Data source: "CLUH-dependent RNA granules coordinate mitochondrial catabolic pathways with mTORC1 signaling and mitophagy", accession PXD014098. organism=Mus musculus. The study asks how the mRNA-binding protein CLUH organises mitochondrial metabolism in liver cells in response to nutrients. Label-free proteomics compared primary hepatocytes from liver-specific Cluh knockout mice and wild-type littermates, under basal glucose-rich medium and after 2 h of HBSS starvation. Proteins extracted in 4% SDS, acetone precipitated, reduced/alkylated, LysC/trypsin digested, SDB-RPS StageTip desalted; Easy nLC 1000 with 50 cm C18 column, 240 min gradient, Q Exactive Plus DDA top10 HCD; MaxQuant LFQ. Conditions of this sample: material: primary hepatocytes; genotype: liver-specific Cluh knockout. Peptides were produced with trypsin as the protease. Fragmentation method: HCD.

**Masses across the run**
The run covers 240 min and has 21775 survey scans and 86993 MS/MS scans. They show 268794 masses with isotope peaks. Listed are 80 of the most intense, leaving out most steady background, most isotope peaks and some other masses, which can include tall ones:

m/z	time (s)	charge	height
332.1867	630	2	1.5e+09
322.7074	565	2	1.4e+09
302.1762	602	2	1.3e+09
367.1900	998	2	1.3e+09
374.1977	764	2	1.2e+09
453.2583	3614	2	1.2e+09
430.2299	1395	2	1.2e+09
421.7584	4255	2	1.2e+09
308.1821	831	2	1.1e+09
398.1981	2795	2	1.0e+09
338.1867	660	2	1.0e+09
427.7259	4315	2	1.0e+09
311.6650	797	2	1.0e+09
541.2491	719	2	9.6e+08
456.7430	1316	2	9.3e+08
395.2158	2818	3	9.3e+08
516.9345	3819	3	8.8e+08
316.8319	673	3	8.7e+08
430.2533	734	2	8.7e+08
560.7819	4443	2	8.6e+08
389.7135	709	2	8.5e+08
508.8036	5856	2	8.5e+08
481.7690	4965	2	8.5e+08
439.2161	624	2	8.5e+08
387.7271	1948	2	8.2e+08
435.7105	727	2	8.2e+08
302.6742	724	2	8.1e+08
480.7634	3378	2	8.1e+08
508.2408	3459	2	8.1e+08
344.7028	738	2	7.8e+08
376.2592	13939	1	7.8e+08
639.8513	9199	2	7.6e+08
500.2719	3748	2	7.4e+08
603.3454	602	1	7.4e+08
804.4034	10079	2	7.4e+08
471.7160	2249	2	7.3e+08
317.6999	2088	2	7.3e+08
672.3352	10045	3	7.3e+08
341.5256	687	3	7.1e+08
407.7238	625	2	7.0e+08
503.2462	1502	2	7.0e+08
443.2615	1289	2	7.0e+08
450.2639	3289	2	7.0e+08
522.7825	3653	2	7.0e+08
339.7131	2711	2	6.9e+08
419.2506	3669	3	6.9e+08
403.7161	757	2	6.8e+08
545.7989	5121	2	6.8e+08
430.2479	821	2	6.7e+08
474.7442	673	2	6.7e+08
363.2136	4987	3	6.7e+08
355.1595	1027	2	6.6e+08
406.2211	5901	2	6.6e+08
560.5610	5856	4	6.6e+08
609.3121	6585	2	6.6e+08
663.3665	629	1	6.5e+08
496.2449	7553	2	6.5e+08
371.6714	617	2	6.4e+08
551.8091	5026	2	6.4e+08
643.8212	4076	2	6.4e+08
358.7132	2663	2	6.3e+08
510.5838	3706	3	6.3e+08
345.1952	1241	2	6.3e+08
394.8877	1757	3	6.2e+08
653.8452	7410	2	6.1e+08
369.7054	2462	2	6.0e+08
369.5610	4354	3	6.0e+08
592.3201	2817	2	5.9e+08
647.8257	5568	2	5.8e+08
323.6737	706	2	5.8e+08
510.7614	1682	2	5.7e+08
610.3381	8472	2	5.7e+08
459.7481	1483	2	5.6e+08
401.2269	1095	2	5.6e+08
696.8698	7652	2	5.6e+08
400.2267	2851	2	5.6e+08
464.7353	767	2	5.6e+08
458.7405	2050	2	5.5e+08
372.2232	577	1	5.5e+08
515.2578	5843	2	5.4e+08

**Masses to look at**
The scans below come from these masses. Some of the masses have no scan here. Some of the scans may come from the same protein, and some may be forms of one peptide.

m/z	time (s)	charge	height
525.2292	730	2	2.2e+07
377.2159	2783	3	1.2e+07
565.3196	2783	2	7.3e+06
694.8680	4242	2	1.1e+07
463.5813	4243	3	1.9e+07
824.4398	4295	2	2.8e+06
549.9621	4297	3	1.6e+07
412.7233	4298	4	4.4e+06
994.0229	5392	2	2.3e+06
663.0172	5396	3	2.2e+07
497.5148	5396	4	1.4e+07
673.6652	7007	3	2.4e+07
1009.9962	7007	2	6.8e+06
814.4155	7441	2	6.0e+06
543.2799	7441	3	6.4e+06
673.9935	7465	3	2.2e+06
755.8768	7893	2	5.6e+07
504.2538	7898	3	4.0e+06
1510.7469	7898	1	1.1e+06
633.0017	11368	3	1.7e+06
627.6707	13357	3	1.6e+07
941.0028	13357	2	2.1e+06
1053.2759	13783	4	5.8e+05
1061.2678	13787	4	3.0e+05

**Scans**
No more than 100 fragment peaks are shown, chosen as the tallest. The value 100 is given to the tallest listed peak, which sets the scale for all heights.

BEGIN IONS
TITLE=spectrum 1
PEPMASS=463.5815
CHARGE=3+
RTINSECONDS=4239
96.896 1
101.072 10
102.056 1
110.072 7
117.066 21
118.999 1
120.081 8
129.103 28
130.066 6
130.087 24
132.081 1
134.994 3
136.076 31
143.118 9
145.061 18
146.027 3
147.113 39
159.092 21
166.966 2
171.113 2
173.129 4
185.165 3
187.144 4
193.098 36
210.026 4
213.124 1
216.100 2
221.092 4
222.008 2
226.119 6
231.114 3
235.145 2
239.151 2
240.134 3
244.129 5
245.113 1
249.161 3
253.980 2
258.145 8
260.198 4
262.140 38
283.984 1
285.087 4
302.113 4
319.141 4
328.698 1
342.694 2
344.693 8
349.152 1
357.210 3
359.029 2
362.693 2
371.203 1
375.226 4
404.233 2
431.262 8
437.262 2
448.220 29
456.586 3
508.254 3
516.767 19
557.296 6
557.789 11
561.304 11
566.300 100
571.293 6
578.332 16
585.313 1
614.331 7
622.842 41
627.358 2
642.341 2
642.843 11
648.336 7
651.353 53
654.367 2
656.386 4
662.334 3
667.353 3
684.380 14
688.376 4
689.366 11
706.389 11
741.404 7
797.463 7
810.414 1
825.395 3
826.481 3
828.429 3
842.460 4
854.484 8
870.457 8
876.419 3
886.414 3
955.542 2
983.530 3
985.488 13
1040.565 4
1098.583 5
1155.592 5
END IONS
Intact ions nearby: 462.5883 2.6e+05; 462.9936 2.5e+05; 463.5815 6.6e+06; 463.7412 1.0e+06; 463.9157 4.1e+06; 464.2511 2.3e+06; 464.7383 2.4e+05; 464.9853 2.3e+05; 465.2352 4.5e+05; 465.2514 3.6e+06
Putative peptide: SGIVRNNSLWDK, probability 0.99
Assignments: 117.066 -> a2, 129.103 -> y1-18, 130.087 -> y1-17, 143.118 -> int GI-28, 145.061 -> b2, 147.113 -> y1, 159.092 -> Imm-W, 171.113 -> int GI, 216.100 -> y3-17(2+), 240.134 -> b3-18, 244.129 -> y2-18, 245.113 -> y2-17, 258.145 -> b3, 262.140 -> y2, 302.113 -> int WD, 357.210 -> b4, 362.693 -> b7-17(2+), 371.203 -> b7(2+), 448.220 -> y3, 508.254 -> y8-17(2+), 516.767 -> y8(2+), 557.296 -> y9-18(2+), 557.789 -> y9-17(2+), 561.304 -> y4, 566.300 -> y9(2+), 614.331 -> y10-17(2+), 622.842 -> y10(2+), 627.358 -> b6, 642.341 -> y11-18(2+), 642.843 -> y11-17(2+), 648.336 -> y5, 651.353 -> y11(2+), 741.404 -> b7, 828.429 -> b8, 876.419 -> y7

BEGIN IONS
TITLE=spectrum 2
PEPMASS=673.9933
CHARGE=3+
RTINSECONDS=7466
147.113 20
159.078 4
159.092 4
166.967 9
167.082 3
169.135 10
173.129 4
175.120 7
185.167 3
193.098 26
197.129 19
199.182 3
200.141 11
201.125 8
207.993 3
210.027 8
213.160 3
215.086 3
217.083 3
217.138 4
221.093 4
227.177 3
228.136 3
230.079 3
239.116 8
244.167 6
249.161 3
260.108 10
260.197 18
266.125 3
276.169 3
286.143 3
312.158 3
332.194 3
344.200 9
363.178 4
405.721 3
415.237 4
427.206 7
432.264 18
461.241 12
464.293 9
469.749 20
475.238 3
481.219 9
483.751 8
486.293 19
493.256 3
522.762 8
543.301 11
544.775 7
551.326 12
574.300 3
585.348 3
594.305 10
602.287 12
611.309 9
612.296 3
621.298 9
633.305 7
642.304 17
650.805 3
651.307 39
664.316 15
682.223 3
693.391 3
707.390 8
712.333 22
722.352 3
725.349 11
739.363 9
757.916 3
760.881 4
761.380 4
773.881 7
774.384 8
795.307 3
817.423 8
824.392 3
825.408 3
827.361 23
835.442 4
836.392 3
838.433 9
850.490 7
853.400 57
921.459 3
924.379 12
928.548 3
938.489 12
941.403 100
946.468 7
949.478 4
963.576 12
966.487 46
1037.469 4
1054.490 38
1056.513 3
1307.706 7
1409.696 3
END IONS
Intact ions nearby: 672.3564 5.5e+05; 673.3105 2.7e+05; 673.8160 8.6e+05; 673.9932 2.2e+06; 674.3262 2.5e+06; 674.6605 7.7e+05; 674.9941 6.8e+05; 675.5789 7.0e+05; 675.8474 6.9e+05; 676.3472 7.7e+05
Putative peptide: no reliable match

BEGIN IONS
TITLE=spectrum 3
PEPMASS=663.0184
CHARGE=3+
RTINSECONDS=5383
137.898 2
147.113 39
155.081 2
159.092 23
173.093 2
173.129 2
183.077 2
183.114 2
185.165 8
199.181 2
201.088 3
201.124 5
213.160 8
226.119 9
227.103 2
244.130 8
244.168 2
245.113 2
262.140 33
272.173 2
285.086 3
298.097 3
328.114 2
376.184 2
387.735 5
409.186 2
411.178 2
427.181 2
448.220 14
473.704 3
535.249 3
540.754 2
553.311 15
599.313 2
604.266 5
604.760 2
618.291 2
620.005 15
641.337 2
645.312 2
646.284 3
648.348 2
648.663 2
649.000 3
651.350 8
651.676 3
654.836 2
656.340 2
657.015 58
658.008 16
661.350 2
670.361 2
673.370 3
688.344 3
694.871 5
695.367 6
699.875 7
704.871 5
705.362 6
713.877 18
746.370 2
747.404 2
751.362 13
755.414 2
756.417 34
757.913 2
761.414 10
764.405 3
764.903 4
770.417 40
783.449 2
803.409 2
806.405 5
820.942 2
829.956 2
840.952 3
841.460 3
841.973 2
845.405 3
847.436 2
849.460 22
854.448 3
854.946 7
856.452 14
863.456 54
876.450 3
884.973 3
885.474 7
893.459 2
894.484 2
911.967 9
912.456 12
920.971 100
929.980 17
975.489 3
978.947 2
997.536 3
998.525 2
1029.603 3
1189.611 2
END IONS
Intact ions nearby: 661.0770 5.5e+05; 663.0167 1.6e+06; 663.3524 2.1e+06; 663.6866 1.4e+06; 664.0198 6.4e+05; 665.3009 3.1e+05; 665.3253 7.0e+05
Against scan 1, the neutral mass is about 598.31 Da heavier. Recurring here: scan 1's y1, y2, y3 and y11(2+). Shifted by that mass, divided by the ion's charge: scan 1's b3 to 856.452 (b8 here), b7(2+) to 670.361 (b12(2+) here).
Putative peptide: EAELRSGIVRNNSLWDK, probability 0.99
Assignments: 147.113 -> y1, 159.092 -> Imm-W, 173.093 -> a2, 173.129 -> int SL-28, 183.077 -> b2-18, 183.114 -> int SL-18, 185.165 -> int IV-28, 201.088 -> b2, 201.124 -> int SL, 213.160 -> int IV, 244.130 -> y2-18, 245.113 -> y2-17, 262.140 -> y2, 448.220 -> y3, 553.311 -> y14(3+), 599.313 -> b5, 620.005 -> y16(3+), 651.350 -> y11(2+), 657.015 -> precursor-18(3+), 661.350 -> b12-18(2+), 670.361 -> b12(2+), 694.871 -> y12(2+), 695.367 -> y12(2+) isotope, 704.871 -> b13-18(2+), 705.362 -> b13-17(2+), 713.877 -> b13(2+), 761.414 -> b14-18(2+), 764.405 -> y13-17(2+), 764.903 -> y13-17(2+) isotope, 770.417 -> b14(2+), 820.942 -> y14-17(2+), 854.448 -> b15-18(2+), 854.946 -> b15-17(2+), 856.452 -> b8, 863.456 -> b15(2+), 884.973 -> y15-18(2+), 885.474 -> y15-17(2+), 911.967 -> b16-18(2+), 912.456 -> b16-17(2+), 920.971 -> b16(2+)

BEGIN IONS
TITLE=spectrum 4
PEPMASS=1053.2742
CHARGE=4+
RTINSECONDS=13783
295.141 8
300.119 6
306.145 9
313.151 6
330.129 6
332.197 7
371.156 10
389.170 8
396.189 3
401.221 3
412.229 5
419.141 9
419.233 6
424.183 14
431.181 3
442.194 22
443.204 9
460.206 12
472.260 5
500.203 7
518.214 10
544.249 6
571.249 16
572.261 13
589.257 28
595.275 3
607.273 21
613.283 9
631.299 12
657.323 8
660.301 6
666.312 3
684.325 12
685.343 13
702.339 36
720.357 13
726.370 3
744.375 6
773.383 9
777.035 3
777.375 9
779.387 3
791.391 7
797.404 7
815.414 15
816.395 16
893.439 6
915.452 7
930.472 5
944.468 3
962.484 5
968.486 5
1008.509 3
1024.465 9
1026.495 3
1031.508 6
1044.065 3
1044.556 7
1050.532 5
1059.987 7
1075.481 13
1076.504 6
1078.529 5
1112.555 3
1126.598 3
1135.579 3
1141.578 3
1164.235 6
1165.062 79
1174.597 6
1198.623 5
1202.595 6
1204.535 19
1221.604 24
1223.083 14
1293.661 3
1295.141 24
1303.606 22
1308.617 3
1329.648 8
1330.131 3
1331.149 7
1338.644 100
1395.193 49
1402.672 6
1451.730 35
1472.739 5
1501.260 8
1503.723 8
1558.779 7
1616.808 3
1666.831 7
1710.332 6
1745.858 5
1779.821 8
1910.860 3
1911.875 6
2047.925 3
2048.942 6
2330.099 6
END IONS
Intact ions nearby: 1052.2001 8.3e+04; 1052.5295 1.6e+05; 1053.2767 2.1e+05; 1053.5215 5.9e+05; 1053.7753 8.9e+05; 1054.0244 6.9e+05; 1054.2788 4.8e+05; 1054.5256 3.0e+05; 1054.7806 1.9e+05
Putative peptide: ATESAFIASTDDVLISFLPLAHMFETVVEC[Carbamidomethyl]VMLC[Carbamidomethyl]HGAK, probability 0.90
Assignments: 306.145 -> int SAF, 330.129 -> int DDV, 332.197 -> int AFI, 371.156 -> b4-18, 389.170 -> b4, 412.229 -> y4, 419.141 -> int STDD, 419.233 -> int SAFI, 431.181 -> int TDDV, 442.194 -> b5-18, 460.206 -> b5, 572.261 -> y5, 589.257 -> b6-18, 607.273 -> b6, 685.343 -> y6, 702.339 -> b7-18, 720.357 -> b7, 773.383 -> b8-18, 777.035 -> y20(3+), 777.375 -> y20(3+) isotope, 791.391 -> b8, 816.395 -> y7, 915.452 -> y8, 930.472 -> y24(3+), 1024.465 -> y17(2+), 1059.987 -> y18(2+), 1075.481 -> y9, 1076.504 -> b11-18, 1141.578 -> b22-18(2+), 1164.235 -> y31(3+), 1165.062 -> y20(2+), 1204.535 -> y10, 1221.604 -> y21(2+), 1295.141 -> y22(2+), 1303.606 -> y11, 1308.617 -> b13, 1329.648 -> y23-18(2+), 1330.131 -> y23-17(2+), 1338.644 -> y23(2+), 1395.193 -> y24(2+), 1402.672 -> y12, 1451.730 -> y25(2+), 1501.260 -> y26(2+), 1503.723 -> y13, 1558.779 -> y27(2+), 1666.831 -> y29(2+), 1710.332 -> y30(2+), 1745.858 -> y31(2+), 1779.821 -> y15, 1910.860 -> y16, 2047.925 -> y17, 2048.942 -> y17 isotope

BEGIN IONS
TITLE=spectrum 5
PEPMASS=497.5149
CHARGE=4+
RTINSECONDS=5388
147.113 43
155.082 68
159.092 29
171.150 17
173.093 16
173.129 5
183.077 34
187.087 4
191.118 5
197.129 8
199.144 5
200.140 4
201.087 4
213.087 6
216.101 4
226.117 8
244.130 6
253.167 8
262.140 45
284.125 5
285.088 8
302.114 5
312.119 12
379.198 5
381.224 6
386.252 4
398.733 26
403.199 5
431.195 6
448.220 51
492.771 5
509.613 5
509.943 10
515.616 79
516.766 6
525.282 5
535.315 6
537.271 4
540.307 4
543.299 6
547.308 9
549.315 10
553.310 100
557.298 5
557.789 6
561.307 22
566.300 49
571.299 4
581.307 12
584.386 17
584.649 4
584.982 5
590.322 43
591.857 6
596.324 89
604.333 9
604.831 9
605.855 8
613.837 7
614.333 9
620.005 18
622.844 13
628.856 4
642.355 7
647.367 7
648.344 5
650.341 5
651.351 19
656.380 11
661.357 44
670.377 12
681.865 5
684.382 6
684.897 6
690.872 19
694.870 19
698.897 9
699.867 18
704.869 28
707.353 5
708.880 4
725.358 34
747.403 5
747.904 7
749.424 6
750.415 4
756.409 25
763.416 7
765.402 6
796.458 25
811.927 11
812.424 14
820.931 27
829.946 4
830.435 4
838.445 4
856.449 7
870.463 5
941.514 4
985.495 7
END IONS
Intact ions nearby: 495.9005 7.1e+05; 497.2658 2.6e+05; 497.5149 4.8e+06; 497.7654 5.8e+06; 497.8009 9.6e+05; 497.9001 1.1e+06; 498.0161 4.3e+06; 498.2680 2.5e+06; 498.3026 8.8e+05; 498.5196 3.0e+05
The same neutral mass as scan 3, in a different charge state and at about the same time. Recurring here: scan 3's b8, y1, y2, y3, y11(2+), y12(2+), y14(3+) and y16(3+).
Putative peptide: EAELRSGIVRNNSLWDK, probability 0.99
Assignments: 147.113 -> y1, 159.092 -> Imm-W, 173.093 -> a2, 183.077 -> b2-18, 201.087 -> b2, 216.101 -> y3-17(2+), 244.130 -> y2-18, 262.140 -> y2, 302.114 -> int WD, 312.119 -> b3-18, 431.195 -> y3-17, 448.220 -> y3, 515.616 -> y13(3+), 516.766 -> y8(2+), 543.299 -> y4-18, 547.308 -> b10-18(2+), 553.310 -> y14(3+), 557.298 -> y9-18(2+), 557.789 -> y9-17(2+), 561.307 -> y4, 566.300 -> y9(2+), 581.307 -> b5-18, 596.324 -> y15(3+), 604.333 -> b11-18(2+), 604.831 -> b11-18(2+) isotope, 613.837 -> y10-18(2+), 614.333 -> y10-17(2+), 620.005 -> y16(3+), 622.844 -> y10(2+), 651.351 -> y11(2+), 661.357 -> b12-18(2+), 694.870 -> y12(2+), 704.869 -> b13-18(2+), 725.358 -> b7-18, 838.445 -> b8-18, 856.449 -> b8

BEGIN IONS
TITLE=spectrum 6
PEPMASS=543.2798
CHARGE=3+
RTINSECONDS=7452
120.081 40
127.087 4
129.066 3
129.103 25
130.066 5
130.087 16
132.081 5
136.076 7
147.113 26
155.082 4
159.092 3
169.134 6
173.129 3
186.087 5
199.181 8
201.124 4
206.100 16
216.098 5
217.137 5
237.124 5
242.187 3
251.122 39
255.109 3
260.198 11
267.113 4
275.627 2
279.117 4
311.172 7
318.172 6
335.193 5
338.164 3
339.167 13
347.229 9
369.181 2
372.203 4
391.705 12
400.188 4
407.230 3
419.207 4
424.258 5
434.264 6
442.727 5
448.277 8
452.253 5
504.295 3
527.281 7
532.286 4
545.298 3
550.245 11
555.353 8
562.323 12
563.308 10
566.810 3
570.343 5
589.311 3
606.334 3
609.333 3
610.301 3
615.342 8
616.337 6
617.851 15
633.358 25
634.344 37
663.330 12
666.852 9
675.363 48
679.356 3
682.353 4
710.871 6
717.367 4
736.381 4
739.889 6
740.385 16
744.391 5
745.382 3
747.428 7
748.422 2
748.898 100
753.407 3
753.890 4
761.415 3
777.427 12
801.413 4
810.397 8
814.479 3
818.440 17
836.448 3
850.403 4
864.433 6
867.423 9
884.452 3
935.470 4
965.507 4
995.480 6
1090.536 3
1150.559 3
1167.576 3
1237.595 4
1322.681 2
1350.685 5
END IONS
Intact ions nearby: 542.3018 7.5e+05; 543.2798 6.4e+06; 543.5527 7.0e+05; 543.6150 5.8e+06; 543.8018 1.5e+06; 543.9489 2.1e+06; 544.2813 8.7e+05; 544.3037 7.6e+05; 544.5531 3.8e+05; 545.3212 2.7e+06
Putative peptide: MFDRIFGQANTSLK, probability 0.99
Assignments: 120.081 -> Imm-F, 129.103 -> y1-18, 130.087 -> y1-17, 147.113 -> y1, 173.129 -> int SL-28, 186.087 -> int GQ, 201.124 -> int SL, 216.098 -> int NT, 242.187 -> y2-18, 251.122 -> a2, 260.198 -> y2, 267.113 -> b4-17(2+), 275.627 -> b4(2+), 279.117 -> b2, 347.229 -> y3, 372.203 -> y7-18(2+), 419.207 -> int FDR, 448.277 -> y4, 532.286 -> int FDRI, 545.298 -> y5-17, 550.245 -> b4, 562.323 -> y5, 609.333 -> y11-17(2+), 615.342 -> y6-18, 616.337 -> y6-17, 617.851 -> y11(2+), 633.358 -> y6, 663.330 -> b5, 666.852 -> y12-17(2+), 675.363 -> y12(2+), 739.889 -> y13-18(2+), 740.385 -> y13-17(2+), 744.391 -> y7-17, 748.898 -> y13(2+), 761.415 -> y7, 801.413 -> y8-17, 810.397 -> b6, 818.440 -> y8, 867.423 -> b7, 965.507 -> y9, 995.480 -> b8

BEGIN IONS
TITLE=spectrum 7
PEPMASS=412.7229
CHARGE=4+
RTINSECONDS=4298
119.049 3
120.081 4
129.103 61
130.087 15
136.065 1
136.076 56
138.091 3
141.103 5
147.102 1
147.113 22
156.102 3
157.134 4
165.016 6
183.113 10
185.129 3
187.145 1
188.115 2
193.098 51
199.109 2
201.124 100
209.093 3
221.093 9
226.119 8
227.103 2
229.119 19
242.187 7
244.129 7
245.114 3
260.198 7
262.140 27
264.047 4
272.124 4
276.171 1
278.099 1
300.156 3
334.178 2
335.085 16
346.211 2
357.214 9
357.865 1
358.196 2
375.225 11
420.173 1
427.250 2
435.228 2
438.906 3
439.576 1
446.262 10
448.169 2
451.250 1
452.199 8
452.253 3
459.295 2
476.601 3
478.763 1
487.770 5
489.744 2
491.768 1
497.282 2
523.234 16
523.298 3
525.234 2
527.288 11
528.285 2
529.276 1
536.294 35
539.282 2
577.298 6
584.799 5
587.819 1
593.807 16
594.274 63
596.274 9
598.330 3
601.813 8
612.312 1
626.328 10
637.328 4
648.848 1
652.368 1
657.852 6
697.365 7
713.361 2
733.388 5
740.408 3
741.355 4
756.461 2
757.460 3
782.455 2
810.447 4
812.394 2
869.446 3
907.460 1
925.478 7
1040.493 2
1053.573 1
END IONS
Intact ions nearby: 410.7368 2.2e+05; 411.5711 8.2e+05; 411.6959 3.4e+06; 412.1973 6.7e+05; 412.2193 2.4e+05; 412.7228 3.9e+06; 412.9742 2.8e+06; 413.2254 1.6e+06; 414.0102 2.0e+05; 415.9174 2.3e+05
Putative peptide: GYLKDPARTAEALDK, probability 0.99
Assignments: 129.103 -> y1-18, 130.087 -> y1-17, 136.076 -> Imm-Y, 147.113 -> y1, 157.134 -> int AL-28, 185.129 -> int AL, 188.115 -> y3(2+), 193.098 -> a2, 201.124 -> int LD-28, 221.093 -> b2, 229.119 -> int LD, 242.187 -> int LK, 244.129 -> y2-18, 245.114 -> y2-17, 262.140 -> y2, 272.124 -> int AEA, 300.156 -> int ALD, 334.178 -> b3, 357.214 -> y3-18, 357.865 -> y10(3+), 358.196 -> y3-17, 375.225 -> y3, 438.906 -> y12(3+), 446.262 -> y4, 451.250 -> b8(2+), 452.253 -> y8(2+), 476.601 -> y13(3+), 478.763 -> y9-18(2+), 487.770 -> y9(2+), 497.282 -> int PARTA, 527.288 -> y10-18(2+), 528.285 -> b10-18(2+), 536.294 -> y10(2+), 577.298 -> b5, 584.799 -> y11-18(2+), 593.807 -> y11(2+), 601.813 -> b11(2+), 626.328 -> int PARTAE, 637.328 -> b12(2+), 648.848 -> y12-18(2+), 657.852 -> y12(2+), 1053.573 -> y10-18

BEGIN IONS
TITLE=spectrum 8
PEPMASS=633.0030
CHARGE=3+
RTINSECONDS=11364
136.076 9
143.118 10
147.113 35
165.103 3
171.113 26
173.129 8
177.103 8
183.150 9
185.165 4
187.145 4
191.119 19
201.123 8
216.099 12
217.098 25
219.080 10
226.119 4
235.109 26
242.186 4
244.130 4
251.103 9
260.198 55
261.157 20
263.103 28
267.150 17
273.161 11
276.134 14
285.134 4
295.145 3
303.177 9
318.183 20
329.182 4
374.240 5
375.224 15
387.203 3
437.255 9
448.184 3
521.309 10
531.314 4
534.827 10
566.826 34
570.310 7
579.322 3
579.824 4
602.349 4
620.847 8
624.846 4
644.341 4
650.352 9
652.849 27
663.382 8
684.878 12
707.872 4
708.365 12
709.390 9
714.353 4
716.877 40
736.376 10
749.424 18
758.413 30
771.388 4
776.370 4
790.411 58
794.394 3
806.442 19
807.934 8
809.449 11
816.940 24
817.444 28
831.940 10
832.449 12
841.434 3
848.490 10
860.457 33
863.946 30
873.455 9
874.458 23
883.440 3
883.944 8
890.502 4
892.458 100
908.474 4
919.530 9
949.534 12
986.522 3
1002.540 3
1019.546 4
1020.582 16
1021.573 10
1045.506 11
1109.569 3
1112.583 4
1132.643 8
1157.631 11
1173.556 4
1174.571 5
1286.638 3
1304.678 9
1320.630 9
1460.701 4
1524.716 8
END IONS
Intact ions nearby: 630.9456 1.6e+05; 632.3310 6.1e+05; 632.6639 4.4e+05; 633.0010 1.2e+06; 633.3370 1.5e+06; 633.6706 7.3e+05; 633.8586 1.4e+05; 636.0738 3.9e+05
Putative peptide: IGFFQGDIRLLM[Oxidation]DDLK, probability 0.99
Assignments: 143.118 -> a2, 147.113 -> y1, 171.113 -> b2, 242.186 -> y2-18, 260.198 -> y2, 318.183 -> b3, 375.224 -> y3, 448.184 -> int FQGD, 534.827 -> y9-64(2+), 566.826 -> y9(2+), 620.847 -> y11-64(2+), 644.341 -> y11-17(2+), 652.849 -> y11(2+), 684.878 -> y12-64(2+), 707.872 -> y12-18(2+), 708.365 -> y12-17(2+), 716.877 -> y12(2+), 758.413 -> y13-64(2+), 790.411 -> y13(2+), 860.457 -> y15-64(2+), 863.946 -> y14(2+), 883.944 -> y15-17(2+), 892.458 -> y15(2+), 1002.540 -> y8-17, 1132.643 -> y9, 1304.678 -> y11
Likely also present: FDSQLFHTIGVEFLNK, charge 3, m/z 632.33; its peaks: 261.157 -> y2, 263.103 -> b2, 374.240 -> y3, 521.309 -> y4, 650.352 -> y5, 749.424 -> y6, 806.442 -> y7, 919.530 -> y8, 1157.631 -> y10

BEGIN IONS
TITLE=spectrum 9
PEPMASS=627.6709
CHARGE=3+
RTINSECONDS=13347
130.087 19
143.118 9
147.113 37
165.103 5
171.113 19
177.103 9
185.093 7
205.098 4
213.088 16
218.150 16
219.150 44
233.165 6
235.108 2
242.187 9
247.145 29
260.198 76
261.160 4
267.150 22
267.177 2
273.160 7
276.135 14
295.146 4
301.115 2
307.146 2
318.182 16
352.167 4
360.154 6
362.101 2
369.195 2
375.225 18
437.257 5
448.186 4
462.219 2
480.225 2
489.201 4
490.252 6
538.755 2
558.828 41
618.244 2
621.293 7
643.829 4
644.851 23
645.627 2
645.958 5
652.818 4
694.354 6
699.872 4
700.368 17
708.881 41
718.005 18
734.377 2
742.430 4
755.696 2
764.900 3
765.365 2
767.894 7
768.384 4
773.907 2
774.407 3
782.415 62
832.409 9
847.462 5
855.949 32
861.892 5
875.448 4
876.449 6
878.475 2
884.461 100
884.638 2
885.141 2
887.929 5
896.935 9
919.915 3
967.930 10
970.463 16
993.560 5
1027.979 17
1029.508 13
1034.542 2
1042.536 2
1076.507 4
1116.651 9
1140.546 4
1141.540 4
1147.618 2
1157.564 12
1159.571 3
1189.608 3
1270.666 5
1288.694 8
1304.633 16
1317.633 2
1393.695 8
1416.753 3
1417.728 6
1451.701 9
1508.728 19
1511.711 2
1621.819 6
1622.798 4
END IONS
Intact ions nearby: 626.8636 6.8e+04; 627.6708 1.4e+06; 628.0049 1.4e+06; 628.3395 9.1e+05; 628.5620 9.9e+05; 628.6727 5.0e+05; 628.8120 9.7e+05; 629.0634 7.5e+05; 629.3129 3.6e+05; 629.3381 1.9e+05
Relative to scan 8, this peptide measures about 16.00 Da lighter. The peaks in common include scan 8's b2, b3, y1, y2 and y3. Shifted by that mass, divided by the ion's charge: scan 8's y9 to 1116.651, y9(2+) to 558.828, y11 to 1288.694, y11(2+) to 644.851, y12(2+) to 708.881.
Putative peptide: IGFFQGDIRLLMDDLK, probability 0.99
Assignments: 130.087 -> y1-17, 143.118 -> a2, 147.113 -> y1, 171.113 -> b2, 177.103 -> int GF-28, 205.098 -> int GF, 242.187 -> y2-18, 260.198 -> y2, 267.150 -> int FF-28, 276.135 -> int FQ, 295.146 -> int FF, 301.115 -> int QGD, 318.182 -> b3, 352.167 -> int GFF, 362.101 -> int MDD, 375.225 -> y3, 448.186 -> int FQGD, 480.225 -> int GFFQ, 490.252 -> y4, 558.828 -> y9(2+), 621.293 -> y5, 644.851 -> y11(2+), 699.872 -> y12-18(2+), 700.368 -> y12-17(2+), 708.881 -> y12(2+), 734.377 -> y6, 765.365 -> b7, 773.907 -> y13-17(2+), 782.415 -> y13(2+), 847.462 -> y7, 855.949 -> y14(2+), 875.448 -> y15-18(2+), 884.461 -> y15(2+), 1034.542 -> b9, 1116.651 -> y9, 1288.694 -> y11, 1416.753 -> y12, 1621.819 -> b14

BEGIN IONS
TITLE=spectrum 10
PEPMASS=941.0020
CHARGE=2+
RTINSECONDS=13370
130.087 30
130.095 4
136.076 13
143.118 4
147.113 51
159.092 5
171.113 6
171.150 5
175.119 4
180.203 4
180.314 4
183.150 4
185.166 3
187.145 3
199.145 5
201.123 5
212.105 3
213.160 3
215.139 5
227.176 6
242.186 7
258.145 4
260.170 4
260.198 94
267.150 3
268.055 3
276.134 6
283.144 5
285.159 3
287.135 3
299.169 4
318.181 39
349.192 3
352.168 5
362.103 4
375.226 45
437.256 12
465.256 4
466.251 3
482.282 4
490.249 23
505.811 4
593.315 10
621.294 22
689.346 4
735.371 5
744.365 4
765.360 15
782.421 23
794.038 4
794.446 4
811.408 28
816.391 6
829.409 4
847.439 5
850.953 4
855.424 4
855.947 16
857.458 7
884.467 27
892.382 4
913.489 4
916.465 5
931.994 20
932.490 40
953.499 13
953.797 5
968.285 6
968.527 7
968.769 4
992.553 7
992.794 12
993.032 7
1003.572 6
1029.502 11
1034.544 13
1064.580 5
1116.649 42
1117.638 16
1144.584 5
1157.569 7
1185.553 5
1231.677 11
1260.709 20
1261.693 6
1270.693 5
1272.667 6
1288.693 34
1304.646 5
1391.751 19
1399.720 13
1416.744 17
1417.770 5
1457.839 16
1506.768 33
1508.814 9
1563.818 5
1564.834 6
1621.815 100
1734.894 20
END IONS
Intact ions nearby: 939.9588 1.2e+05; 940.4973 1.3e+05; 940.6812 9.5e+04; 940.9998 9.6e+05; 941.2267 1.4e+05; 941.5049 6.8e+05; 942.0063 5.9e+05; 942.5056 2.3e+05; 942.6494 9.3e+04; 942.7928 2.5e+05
Same neutral mass as scan 9, in a different charge state and at about the same time. The peaks in common include that scan's y4, y5, y9, y11, y12, y13(2+), y14(2+) and y15(2+).
Putative peptide: IGFFQGDIRLLMDDLK, probability 0.99
Assignments: 130.087 -> y1-17, 143.118 -> a2, 147.113 -> y1, 171.113 -> b2, 227.176 -> int LL, 242.186 -> y2-18, 260.198 -> y2, 276.134 -> int FQ, 318.181 -> b3, 352.168 -> int GFF, 362.103 -> int MDD, 375.226 -> y3, 437.256 -> a4, 465.256 -> b4, 490.249 -> y4, 593.315 -> b5, 621.294 -> y5, 765.360 -> b7, 782.421 -> y13(2+), 811.408 -> b14(2+), 847.439 -> y14-17(2+), 855.947 -> y14(2+), 884.467 -> y15(2+), 931.994 -> precursor-18(2+), 932.490 -> precursor-17(2+), 1003.572 -> y8, 1034.544 -> b9, 1116.649 -> y9, 1231.677 -> y10, 1260.709 -> b11, 1270.693 -> y11-18, 1288.693 -> y11, 1391.751 -> b12, 1399.720 -> y12-17, 1416.744 -> y12, 1506.768 -> b13, 1563.818 -> y13, 1564.834 -> y13 isotope, 1621.815 -> b14, 1734.894 -> b15

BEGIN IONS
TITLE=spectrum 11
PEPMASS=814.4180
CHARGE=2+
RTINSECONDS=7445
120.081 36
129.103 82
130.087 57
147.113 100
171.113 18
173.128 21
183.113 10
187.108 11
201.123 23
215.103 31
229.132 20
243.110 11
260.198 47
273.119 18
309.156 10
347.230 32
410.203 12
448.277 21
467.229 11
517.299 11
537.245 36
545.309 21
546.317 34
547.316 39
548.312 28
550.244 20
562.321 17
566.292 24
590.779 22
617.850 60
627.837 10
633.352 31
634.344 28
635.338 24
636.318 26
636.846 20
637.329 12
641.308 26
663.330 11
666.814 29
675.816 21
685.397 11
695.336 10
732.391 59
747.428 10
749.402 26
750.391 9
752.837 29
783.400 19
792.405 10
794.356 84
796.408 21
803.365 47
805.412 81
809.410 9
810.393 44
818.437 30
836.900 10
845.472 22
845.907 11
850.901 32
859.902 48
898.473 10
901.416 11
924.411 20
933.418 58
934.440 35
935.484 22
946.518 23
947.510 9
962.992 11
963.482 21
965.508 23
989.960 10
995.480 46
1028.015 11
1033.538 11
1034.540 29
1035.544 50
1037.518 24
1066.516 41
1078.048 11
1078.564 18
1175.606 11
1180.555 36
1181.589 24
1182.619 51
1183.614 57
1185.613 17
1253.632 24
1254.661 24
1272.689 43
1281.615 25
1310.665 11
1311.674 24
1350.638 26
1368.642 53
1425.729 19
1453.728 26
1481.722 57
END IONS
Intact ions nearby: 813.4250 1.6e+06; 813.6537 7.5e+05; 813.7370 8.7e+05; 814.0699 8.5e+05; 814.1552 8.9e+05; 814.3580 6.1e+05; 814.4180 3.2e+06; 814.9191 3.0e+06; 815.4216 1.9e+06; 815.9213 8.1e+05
The same neutral mass as scan 6, in a different charge state and at about the same time. The peaks in common include that scan's y2, y3, y4, y5, y6, y8, y9 and y11(2+).
Putative peptide: MFDRIFGQANTSLK, probability 0.99
Assignments: 120.081 -> Imm-F, 129.103 -> y1-18, 130.087 -> y1-17, 147.113 -> y1, 260.198 -> y2, 347.230 -> y3, 448.277 -> y4, 550.244 -> b4, 562.321 -> y5, 590.779 -> b10(2+), 617.850 -> y11(2+), 633.352 -> y6, 635.338 -> a5, 641.308 -> b11(2+), 663.330 -> b5, 675.816 -> b12-18(2+), 805.412 -> precursor-18(2+), 810.393 -> b6, 818.437 -> y8, 965.508 -> y9, 995.480 -> b8, 1066.516 -> b9, 1180.555 -> b10, 1281.615 -> b11, 1350.638 -> b12-18, 1368.642 -> b12, 1453.728 -> a13, 1481.722 -> b13

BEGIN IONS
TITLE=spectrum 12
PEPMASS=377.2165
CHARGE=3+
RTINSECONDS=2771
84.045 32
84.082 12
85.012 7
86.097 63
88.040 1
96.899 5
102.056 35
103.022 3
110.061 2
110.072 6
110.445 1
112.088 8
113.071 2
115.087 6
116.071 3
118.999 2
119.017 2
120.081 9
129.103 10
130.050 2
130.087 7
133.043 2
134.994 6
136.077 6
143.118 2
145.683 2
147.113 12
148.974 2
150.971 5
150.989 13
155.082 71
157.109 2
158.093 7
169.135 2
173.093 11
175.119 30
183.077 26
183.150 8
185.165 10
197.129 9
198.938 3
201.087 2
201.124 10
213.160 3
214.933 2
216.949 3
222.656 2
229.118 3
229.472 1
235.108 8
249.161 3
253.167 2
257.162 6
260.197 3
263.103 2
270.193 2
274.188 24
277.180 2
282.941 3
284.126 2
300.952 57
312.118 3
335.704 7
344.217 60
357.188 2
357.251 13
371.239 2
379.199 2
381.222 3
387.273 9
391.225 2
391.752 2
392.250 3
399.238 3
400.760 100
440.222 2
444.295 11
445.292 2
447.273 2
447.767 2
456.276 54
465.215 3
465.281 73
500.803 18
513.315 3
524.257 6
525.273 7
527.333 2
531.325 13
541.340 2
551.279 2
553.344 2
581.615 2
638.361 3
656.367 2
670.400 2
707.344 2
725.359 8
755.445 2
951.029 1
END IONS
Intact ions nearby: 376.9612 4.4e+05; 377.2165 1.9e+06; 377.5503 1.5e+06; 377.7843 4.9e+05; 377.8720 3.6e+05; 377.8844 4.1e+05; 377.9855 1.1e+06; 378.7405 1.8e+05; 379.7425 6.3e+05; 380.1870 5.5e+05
Putative peptide: EAELRSGIVR, probability 0.99
Assignments: 84.045 -> Imm-E-18, 86.097 -> Imm-L/I, 102.056 -> a1, 112.088 -> Imm-R-17, 157.109 -> y1-18, 158.093 -> y1-17, 173.093 -> a2, 175.119 -> y1, 183.077 -> b2-18, 185.165 -> int IV-28, 201.087 -> b2, 213.160 -> int IV, 257.162 -> y2-17, 270.193 -> int LR, 274.188 -> y2, 312.118 -> b3-18, 335.704 -> y6-17(2+), 344.217 -> y6(2+), 381.222 -> int ELR-18, 387.273 -> y3, 391.752 -> y7-18(2+), 392.250 -> y7-17(2+), 399.238 -> int ELR, 400.760 -> y7(2+), 444.295 -> y4, 456.276 -> y8-18(2+), 465.281 -> y8(2+), 500.803 -> y9(2+), 513.315 -> y5-18, 531.325 -> y5, 670.400 -> y6-17, 725.359 -> b7-18

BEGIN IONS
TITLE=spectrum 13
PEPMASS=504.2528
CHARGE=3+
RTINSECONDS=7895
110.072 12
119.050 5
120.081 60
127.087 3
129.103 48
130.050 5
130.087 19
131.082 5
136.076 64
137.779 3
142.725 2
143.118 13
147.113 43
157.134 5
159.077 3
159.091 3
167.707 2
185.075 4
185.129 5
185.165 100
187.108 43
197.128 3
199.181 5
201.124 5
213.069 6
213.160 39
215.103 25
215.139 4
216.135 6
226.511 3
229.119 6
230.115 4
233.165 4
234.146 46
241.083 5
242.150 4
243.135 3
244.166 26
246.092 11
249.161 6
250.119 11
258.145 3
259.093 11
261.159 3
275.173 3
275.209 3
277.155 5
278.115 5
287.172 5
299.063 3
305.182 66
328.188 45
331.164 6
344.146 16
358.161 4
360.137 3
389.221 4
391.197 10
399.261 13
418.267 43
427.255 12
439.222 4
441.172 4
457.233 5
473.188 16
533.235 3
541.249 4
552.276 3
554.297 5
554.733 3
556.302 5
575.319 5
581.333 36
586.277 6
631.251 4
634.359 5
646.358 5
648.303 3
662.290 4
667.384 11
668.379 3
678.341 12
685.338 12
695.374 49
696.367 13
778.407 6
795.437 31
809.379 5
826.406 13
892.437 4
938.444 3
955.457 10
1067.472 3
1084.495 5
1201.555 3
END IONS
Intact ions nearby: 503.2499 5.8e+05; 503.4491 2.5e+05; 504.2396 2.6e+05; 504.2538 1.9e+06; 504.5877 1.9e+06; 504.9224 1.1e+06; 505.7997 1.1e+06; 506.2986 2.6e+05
Putative peptide: LVDVEEMNYLASK, probability 0.99
Assignments: 129.103 -> y1-18, 130.087 -> y1-17, 131.082 -> int AS-28, 136.076 -> Imm-Y, 147.113 -> y1, 157.134 -> int LA-28, 159.077 -> int AS, 185.129 -> int LA, 185.165 -> a2, 187.108 -> int VD-28, 201.124 -> y4-17(2+), 213.160 -> b2, 215.103 -> int VD, 216.135 -> y2-18, 229.119 -> int VE, 234.146 -> y2, 241.083 -> int EE-18, 246.092 -> int MN, 249.161 -> int YL-28, 250.119 -> int NY-28, 259.093 -> int EE, 277.155 -> int YL, 278.115 -> int NY, 287.172 -> y3-18, 305.182 -> y3, 328.188 -> b3, 344.146 -> int DVE, 358.161 -> int VEE, 391.197 -> int NYL, 399.261 -> a4, 418.267 -> y4, 427.255 -> b4, 473.188 -> int DVEE, 556.302 -> b5, 581.333 -> y5, 678.341 -> y6-17, 685.338 -> b6, 695.374 -> y6, 809.379 -> y7-17, 826.406 -> y7, 955.457 -> y8, 1067.472 -> y9-17, 1084.495 -> y9

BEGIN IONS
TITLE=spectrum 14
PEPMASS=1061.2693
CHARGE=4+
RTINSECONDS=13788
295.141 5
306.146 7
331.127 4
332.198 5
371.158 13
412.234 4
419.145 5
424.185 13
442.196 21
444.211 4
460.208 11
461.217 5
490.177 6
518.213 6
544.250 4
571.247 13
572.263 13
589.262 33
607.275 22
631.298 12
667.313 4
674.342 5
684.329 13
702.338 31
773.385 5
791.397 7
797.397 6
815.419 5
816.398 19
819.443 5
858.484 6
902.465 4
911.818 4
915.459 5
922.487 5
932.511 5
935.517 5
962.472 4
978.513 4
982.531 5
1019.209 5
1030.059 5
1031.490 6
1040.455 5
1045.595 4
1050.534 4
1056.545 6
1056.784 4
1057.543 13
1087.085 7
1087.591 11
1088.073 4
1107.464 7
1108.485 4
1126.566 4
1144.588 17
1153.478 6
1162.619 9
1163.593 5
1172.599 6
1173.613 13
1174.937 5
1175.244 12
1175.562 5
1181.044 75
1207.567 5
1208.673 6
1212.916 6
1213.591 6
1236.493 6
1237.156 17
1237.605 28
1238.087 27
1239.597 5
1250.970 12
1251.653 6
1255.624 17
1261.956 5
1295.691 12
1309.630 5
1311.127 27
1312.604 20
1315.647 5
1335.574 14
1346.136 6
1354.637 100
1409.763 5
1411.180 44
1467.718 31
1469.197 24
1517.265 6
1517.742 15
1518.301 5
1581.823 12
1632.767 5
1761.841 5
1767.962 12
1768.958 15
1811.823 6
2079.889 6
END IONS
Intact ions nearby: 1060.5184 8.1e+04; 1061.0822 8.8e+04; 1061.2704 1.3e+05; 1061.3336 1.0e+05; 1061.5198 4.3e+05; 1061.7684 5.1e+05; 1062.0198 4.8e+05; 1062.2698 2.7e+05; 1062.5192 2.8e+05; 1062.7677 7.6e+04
Against scan 4, this peptide measures about 31.98 Da heavier. Shared peaks include scan 4's b5, b6, b8, y4 and y5. Moved by the same mass, divided by the ion's charge: scan 4's y17 to 2079.889, y17(2+) to 1040.455, y20(2+) to 1181.044, y21(2+) to 1237.605, y22(2+) to 1311.127.
Putative peptide: ATESAFIASTDDVLISFLPLAHM[Oxidation]FETVVEC[Carbamidomethyl]VM[Oxidation]LC[Carbamidomethyl]HGAK, probability 0.75; else ATESAFIASTDDVLISFLPLAH[Oxidation]M[Oxidation]FETVVEC[Carbamidomethyl]VMLC[Carbamidomethyl]HGAK, probability 0.10; else another sequence or form, probability 0.15
Assignments (best match): 306.146 -> int SAF, 332.198 -> int AFI, 371.158 -> b4-18, 412.234 -> y4, 419.145 -> int STDD, 442.196 -> b5-18, 460.208 -> b5, 572.263 -> y5, 589.262 -> b6-18, 607.275 -> b6, 702.338 -> b7-18, 773.385 -> b8-18, 791.397 -> b8, 1040.455 -> y17(2+), 1181.044 -> y20(2+), 1237.605 -> y21(2+), 1311.127 -> y22(2+), 1346.136 -> y23-17(2+), 1354.637 -> y23(2+), 1411.180 -> y24(2+), 1467.718 -> y25(2+), 1517.265 -> y26(2+), 1761.841 -> y31(2+), 2079.889 -> y17

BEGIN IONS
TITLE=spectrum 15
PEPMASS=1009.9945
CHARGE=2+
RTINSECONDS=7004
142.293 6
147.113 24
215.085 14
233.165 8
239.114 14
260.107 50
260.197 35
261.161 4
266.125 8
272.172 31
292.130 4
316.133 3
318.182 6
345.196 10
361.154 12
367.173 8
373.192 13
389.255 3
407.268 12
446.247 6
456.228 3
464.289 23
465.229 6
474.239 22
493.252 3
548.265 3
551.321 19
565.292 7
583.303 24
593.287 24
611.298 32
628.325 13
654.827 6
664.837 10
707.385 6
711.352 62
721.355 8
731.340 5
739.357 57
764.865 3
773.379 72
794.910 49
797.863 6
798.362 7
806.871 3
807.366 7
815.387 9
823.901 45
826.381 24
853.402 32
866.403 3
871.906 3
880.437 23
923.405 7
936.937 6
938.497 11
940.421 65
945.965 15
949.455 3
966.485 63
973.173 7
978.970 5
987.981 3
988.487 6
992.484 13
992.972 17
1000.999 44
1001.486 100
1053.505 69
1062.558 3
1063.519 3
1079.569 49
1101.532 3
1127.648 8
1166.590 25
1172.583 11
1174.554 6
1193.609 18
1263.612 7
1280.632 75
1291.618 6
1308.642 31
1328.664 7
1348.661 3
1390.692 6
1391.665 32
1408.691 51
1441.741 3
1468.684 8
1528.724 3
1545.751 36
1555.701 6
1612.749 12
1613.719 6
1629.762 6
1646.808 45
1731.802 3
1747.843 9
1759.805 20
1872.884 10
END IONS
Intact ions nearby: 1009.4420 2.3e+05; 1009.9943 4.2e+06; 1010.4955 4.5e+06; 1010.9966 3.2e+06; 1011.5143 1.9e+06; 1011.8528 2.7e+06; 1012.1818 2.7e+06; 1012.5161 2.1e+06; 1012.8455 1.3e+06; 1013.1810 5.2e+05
Putative peptide: GAMITHQNIINDC[Carbamidomethyl]SGFIK, probability 0.99
Assignments: 147.113 -> y1, 233.165 -> int FI-28, 239.114 -> int TH, 260.107 -> b3, 260.197 -> y2, 261.161 -> int FI, 266.125 -> int HQ, 292.130 -> int SGF, 318.182 -> int GFI, 345.196 -> a4, 367.173 -> int THQ, 373.192 -> b4, 389.255 -> y3-18, 407.268 -> y3, 446.247 -> a5, 456.228 -> b5-18, 464.289 -> y4, 474.239 -> b5, 493.252 -> int HQNI, 551.321 -> y5, 583.303 -> a6, 593.287 -> b6-18, 611.298 -> b6, 654.827 -> b12(2+), 711.352 -> y6, 739.357 -> b7, 764.865 -> y13-17(2+), 773.379 -> y13(2+), 797.863 -> b15-18(2+), 798.362 -> b15-18(2+) isotope, 806.871 -> b15(2+), 815.387 -> y14-17(2+), 823.901 -> y14(2+), 826.381 -> y7, 853.402 -> b8, 936.937 -> b17(2+), 940.421 -> y8, 945.965 -> y16(2+), 949.455 -> b9-17, 966.485 -> b9, 1000.999 -> precursor-18(2+), 1001.486 -> precursor-17(2+), 1053.505 -> y9, 1079.569 -> b10, 1166.590 -> y10, 1193.609 -> b11, 1263.612 -> y11-17, 1280.632 -> y11, 1291.618 -> b12-17, 1308.642 -> b12, 1390.692 -> y12-18, 1391.665 -> y12-17, 1408.691 -> y12, 1528.724 -> y13-17, 1545.751 -> y13, 1555.701 -> b14, 1629.762 -> y14-17, 1646.808 -> y14, 1731.802 -> a16, 1759.805 -> b16, 1872.884 -> b17

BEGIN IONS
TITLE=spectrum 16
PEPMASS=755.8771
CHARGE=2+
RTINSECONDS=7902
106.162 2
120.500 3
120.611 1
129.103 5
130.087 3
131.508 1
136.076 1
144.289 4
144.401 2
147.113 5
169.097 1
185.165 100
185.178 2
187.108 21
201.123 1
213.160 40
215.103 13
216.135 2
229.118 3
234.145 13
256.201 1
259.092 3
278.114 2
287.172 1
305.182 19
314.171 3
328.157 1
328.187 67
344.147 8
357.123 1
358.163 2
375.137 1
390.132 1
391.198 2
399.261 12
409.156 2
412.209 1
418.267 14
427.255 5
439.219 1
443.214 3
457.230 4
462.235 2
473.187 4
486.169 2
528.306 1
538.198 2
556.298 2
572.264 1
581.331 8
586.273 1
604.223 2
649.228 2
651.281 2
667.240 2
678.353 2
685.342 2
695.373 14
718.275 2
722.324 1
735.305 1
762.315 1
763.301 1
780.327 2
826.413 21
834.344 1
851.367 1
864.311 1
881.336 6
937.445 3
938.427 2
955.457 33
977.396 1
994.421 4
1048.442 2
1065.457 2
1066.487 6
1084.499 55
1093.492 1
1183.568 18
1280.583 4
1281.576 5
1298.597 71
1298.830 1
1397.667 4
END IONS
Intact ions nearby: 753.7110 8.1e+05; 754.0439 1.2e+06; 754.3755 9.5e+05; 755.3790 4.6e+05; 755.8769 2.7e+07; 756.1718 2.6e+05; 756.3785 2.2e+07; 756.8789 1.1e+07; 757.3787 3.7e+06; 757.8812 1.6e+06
Same neutral mass as scan 13, at another charge and at about the same time. The peaks in common include scan 13's y2, y3, y4, y5, y6, y7, y8 and y9.
Putative peptide: LVDVEEMNYLASK, probability 0.99
Assignments: 129.103 -> y1-18, 130.087 -> y1-17, 136.076 -> Imm-Y, 147.113 -> y1, 185.165 -> a2, 187.108 -> int VD-28, 201.123 -> int VE-28, 213.160 -> b2, 215.103 -> int VD, 216.135 -> y2-18, 229.118 -> int VE, 234.145 -> y2, 259.092 -> int EE, 278.114 -> int NY, 287.172 -> y3-18, 305.182 -> y3, 314.171 -> int VDV, 328.187 -> b3, 344.147 -> int DVE, 357.123 -> int EMN-18, 358.163 -> int VEE, 375.137 -> int EMN, 390.132 -> int EEM, 391.198 -> int NYL, 399.261 -> a4, 409.156 -> int MNY, 418.267 -> y4, 427.255 -> b4, 443.214 -> int VDVE, 462.235 -> int NYLA, 473.187 -> int DVEE, 528.306 -> a5, 538.198 -> int EMNY, 556.298 -> b5, 581.331 -> y5, 678.353 -> y6-17, 685.342 -> b6, 695.373 -> y6, 826.413 -> y7, 937.445 -> y8-18, 938.427 -> y8-17, 955.457 -> y8, 1066.487 -> y9-18, 1084.499 -> y9, 1093.492 -> b9, 1183.568 -> y10, 1280.583 -> y11-18, 1281.576 -> y11-17, 1298.597 -> y11, 1397.667 -> y12

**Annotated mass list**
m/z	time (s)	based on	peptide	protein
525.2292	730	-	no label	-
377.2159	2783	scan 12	EAELRSGIVR	Acsl1
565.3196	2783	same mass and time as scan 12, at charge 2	EAELRSGIVR	Acsl1
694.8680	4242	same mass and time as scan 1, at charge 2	SGIVRNNSLWDK	Acsl1
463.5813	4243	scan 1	SGIVRNNSLWDK	Acsl1
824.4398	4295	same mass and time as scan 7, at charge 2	GYLKDPARTAEALDK	Acsl1
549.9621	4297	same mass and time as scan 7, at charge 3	GYLKDPARTAEALDK	Acsl1
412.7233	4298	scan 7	GYLKDPARTAEALDK	Acsl1
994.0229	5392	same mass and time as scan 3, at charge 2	EAELRSGIVRNNSLWDK	Acsl1
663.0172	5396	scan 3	EAELRSGIVRNNSLWDK	Acsl1
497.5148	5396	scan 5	EAELRSGIVRNNSLWDK	Acsl1
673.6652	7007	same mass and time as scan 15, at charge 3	GAMITHQNIINDC[Carbamidomethyl]SGFIK	Acsl1
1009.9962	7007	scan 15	GAMITHQNIINDC[Carbamidomethyl]SGFIK	Acsl1
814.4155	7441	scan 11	MFDRIFGQANTSLK	Acsl1
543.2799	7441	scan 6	MFDRIFGQANTSLK	Acsl1
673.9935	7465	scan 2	no label	-
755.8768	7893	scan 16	LVDVEEMNYLASK	Acsl1
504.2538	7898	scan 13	LVDVEEMNYLASK	Acsl1
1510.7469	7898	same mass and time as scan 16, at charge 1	LVDVEEMNYLASK	Acsl1
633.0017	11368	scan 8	IGFFQGDIRLLM[Oxidation]DDLK	Acsl1
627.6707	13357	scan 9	IGFFQGDIRLLMDDLK	Acsl1
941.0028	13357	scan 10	IGFFQGDIRLLMDDLK	Acsl1
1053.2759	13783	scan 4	ATESAFIASTDDVLISFLPLAHMFETVVEC[Carbamidomethyl]VMLC[Carbamidomethyl]HGAK	Acsl1
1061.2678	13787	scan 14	ATESAFIASTDDVLISFLPLAHM[Oxidation]FETVVEC[Carbamidomethyl]VM[Oxidation]LC[Carbamidomethyl]HGAK (site uncertain)	Acsl1

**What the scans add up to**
- Scans 1, 3, 4, 5, 6, 7, 8, 9, 10, 11, 12, 13, 14, 15 and 16: 9 peptides of Long-chain-fatty-acid--CoA ligase 1 (Acsl1, P41216). These scans cover residues 286-357, 374-387, 399-415, 492-504 and 519-533 of its 699 residues.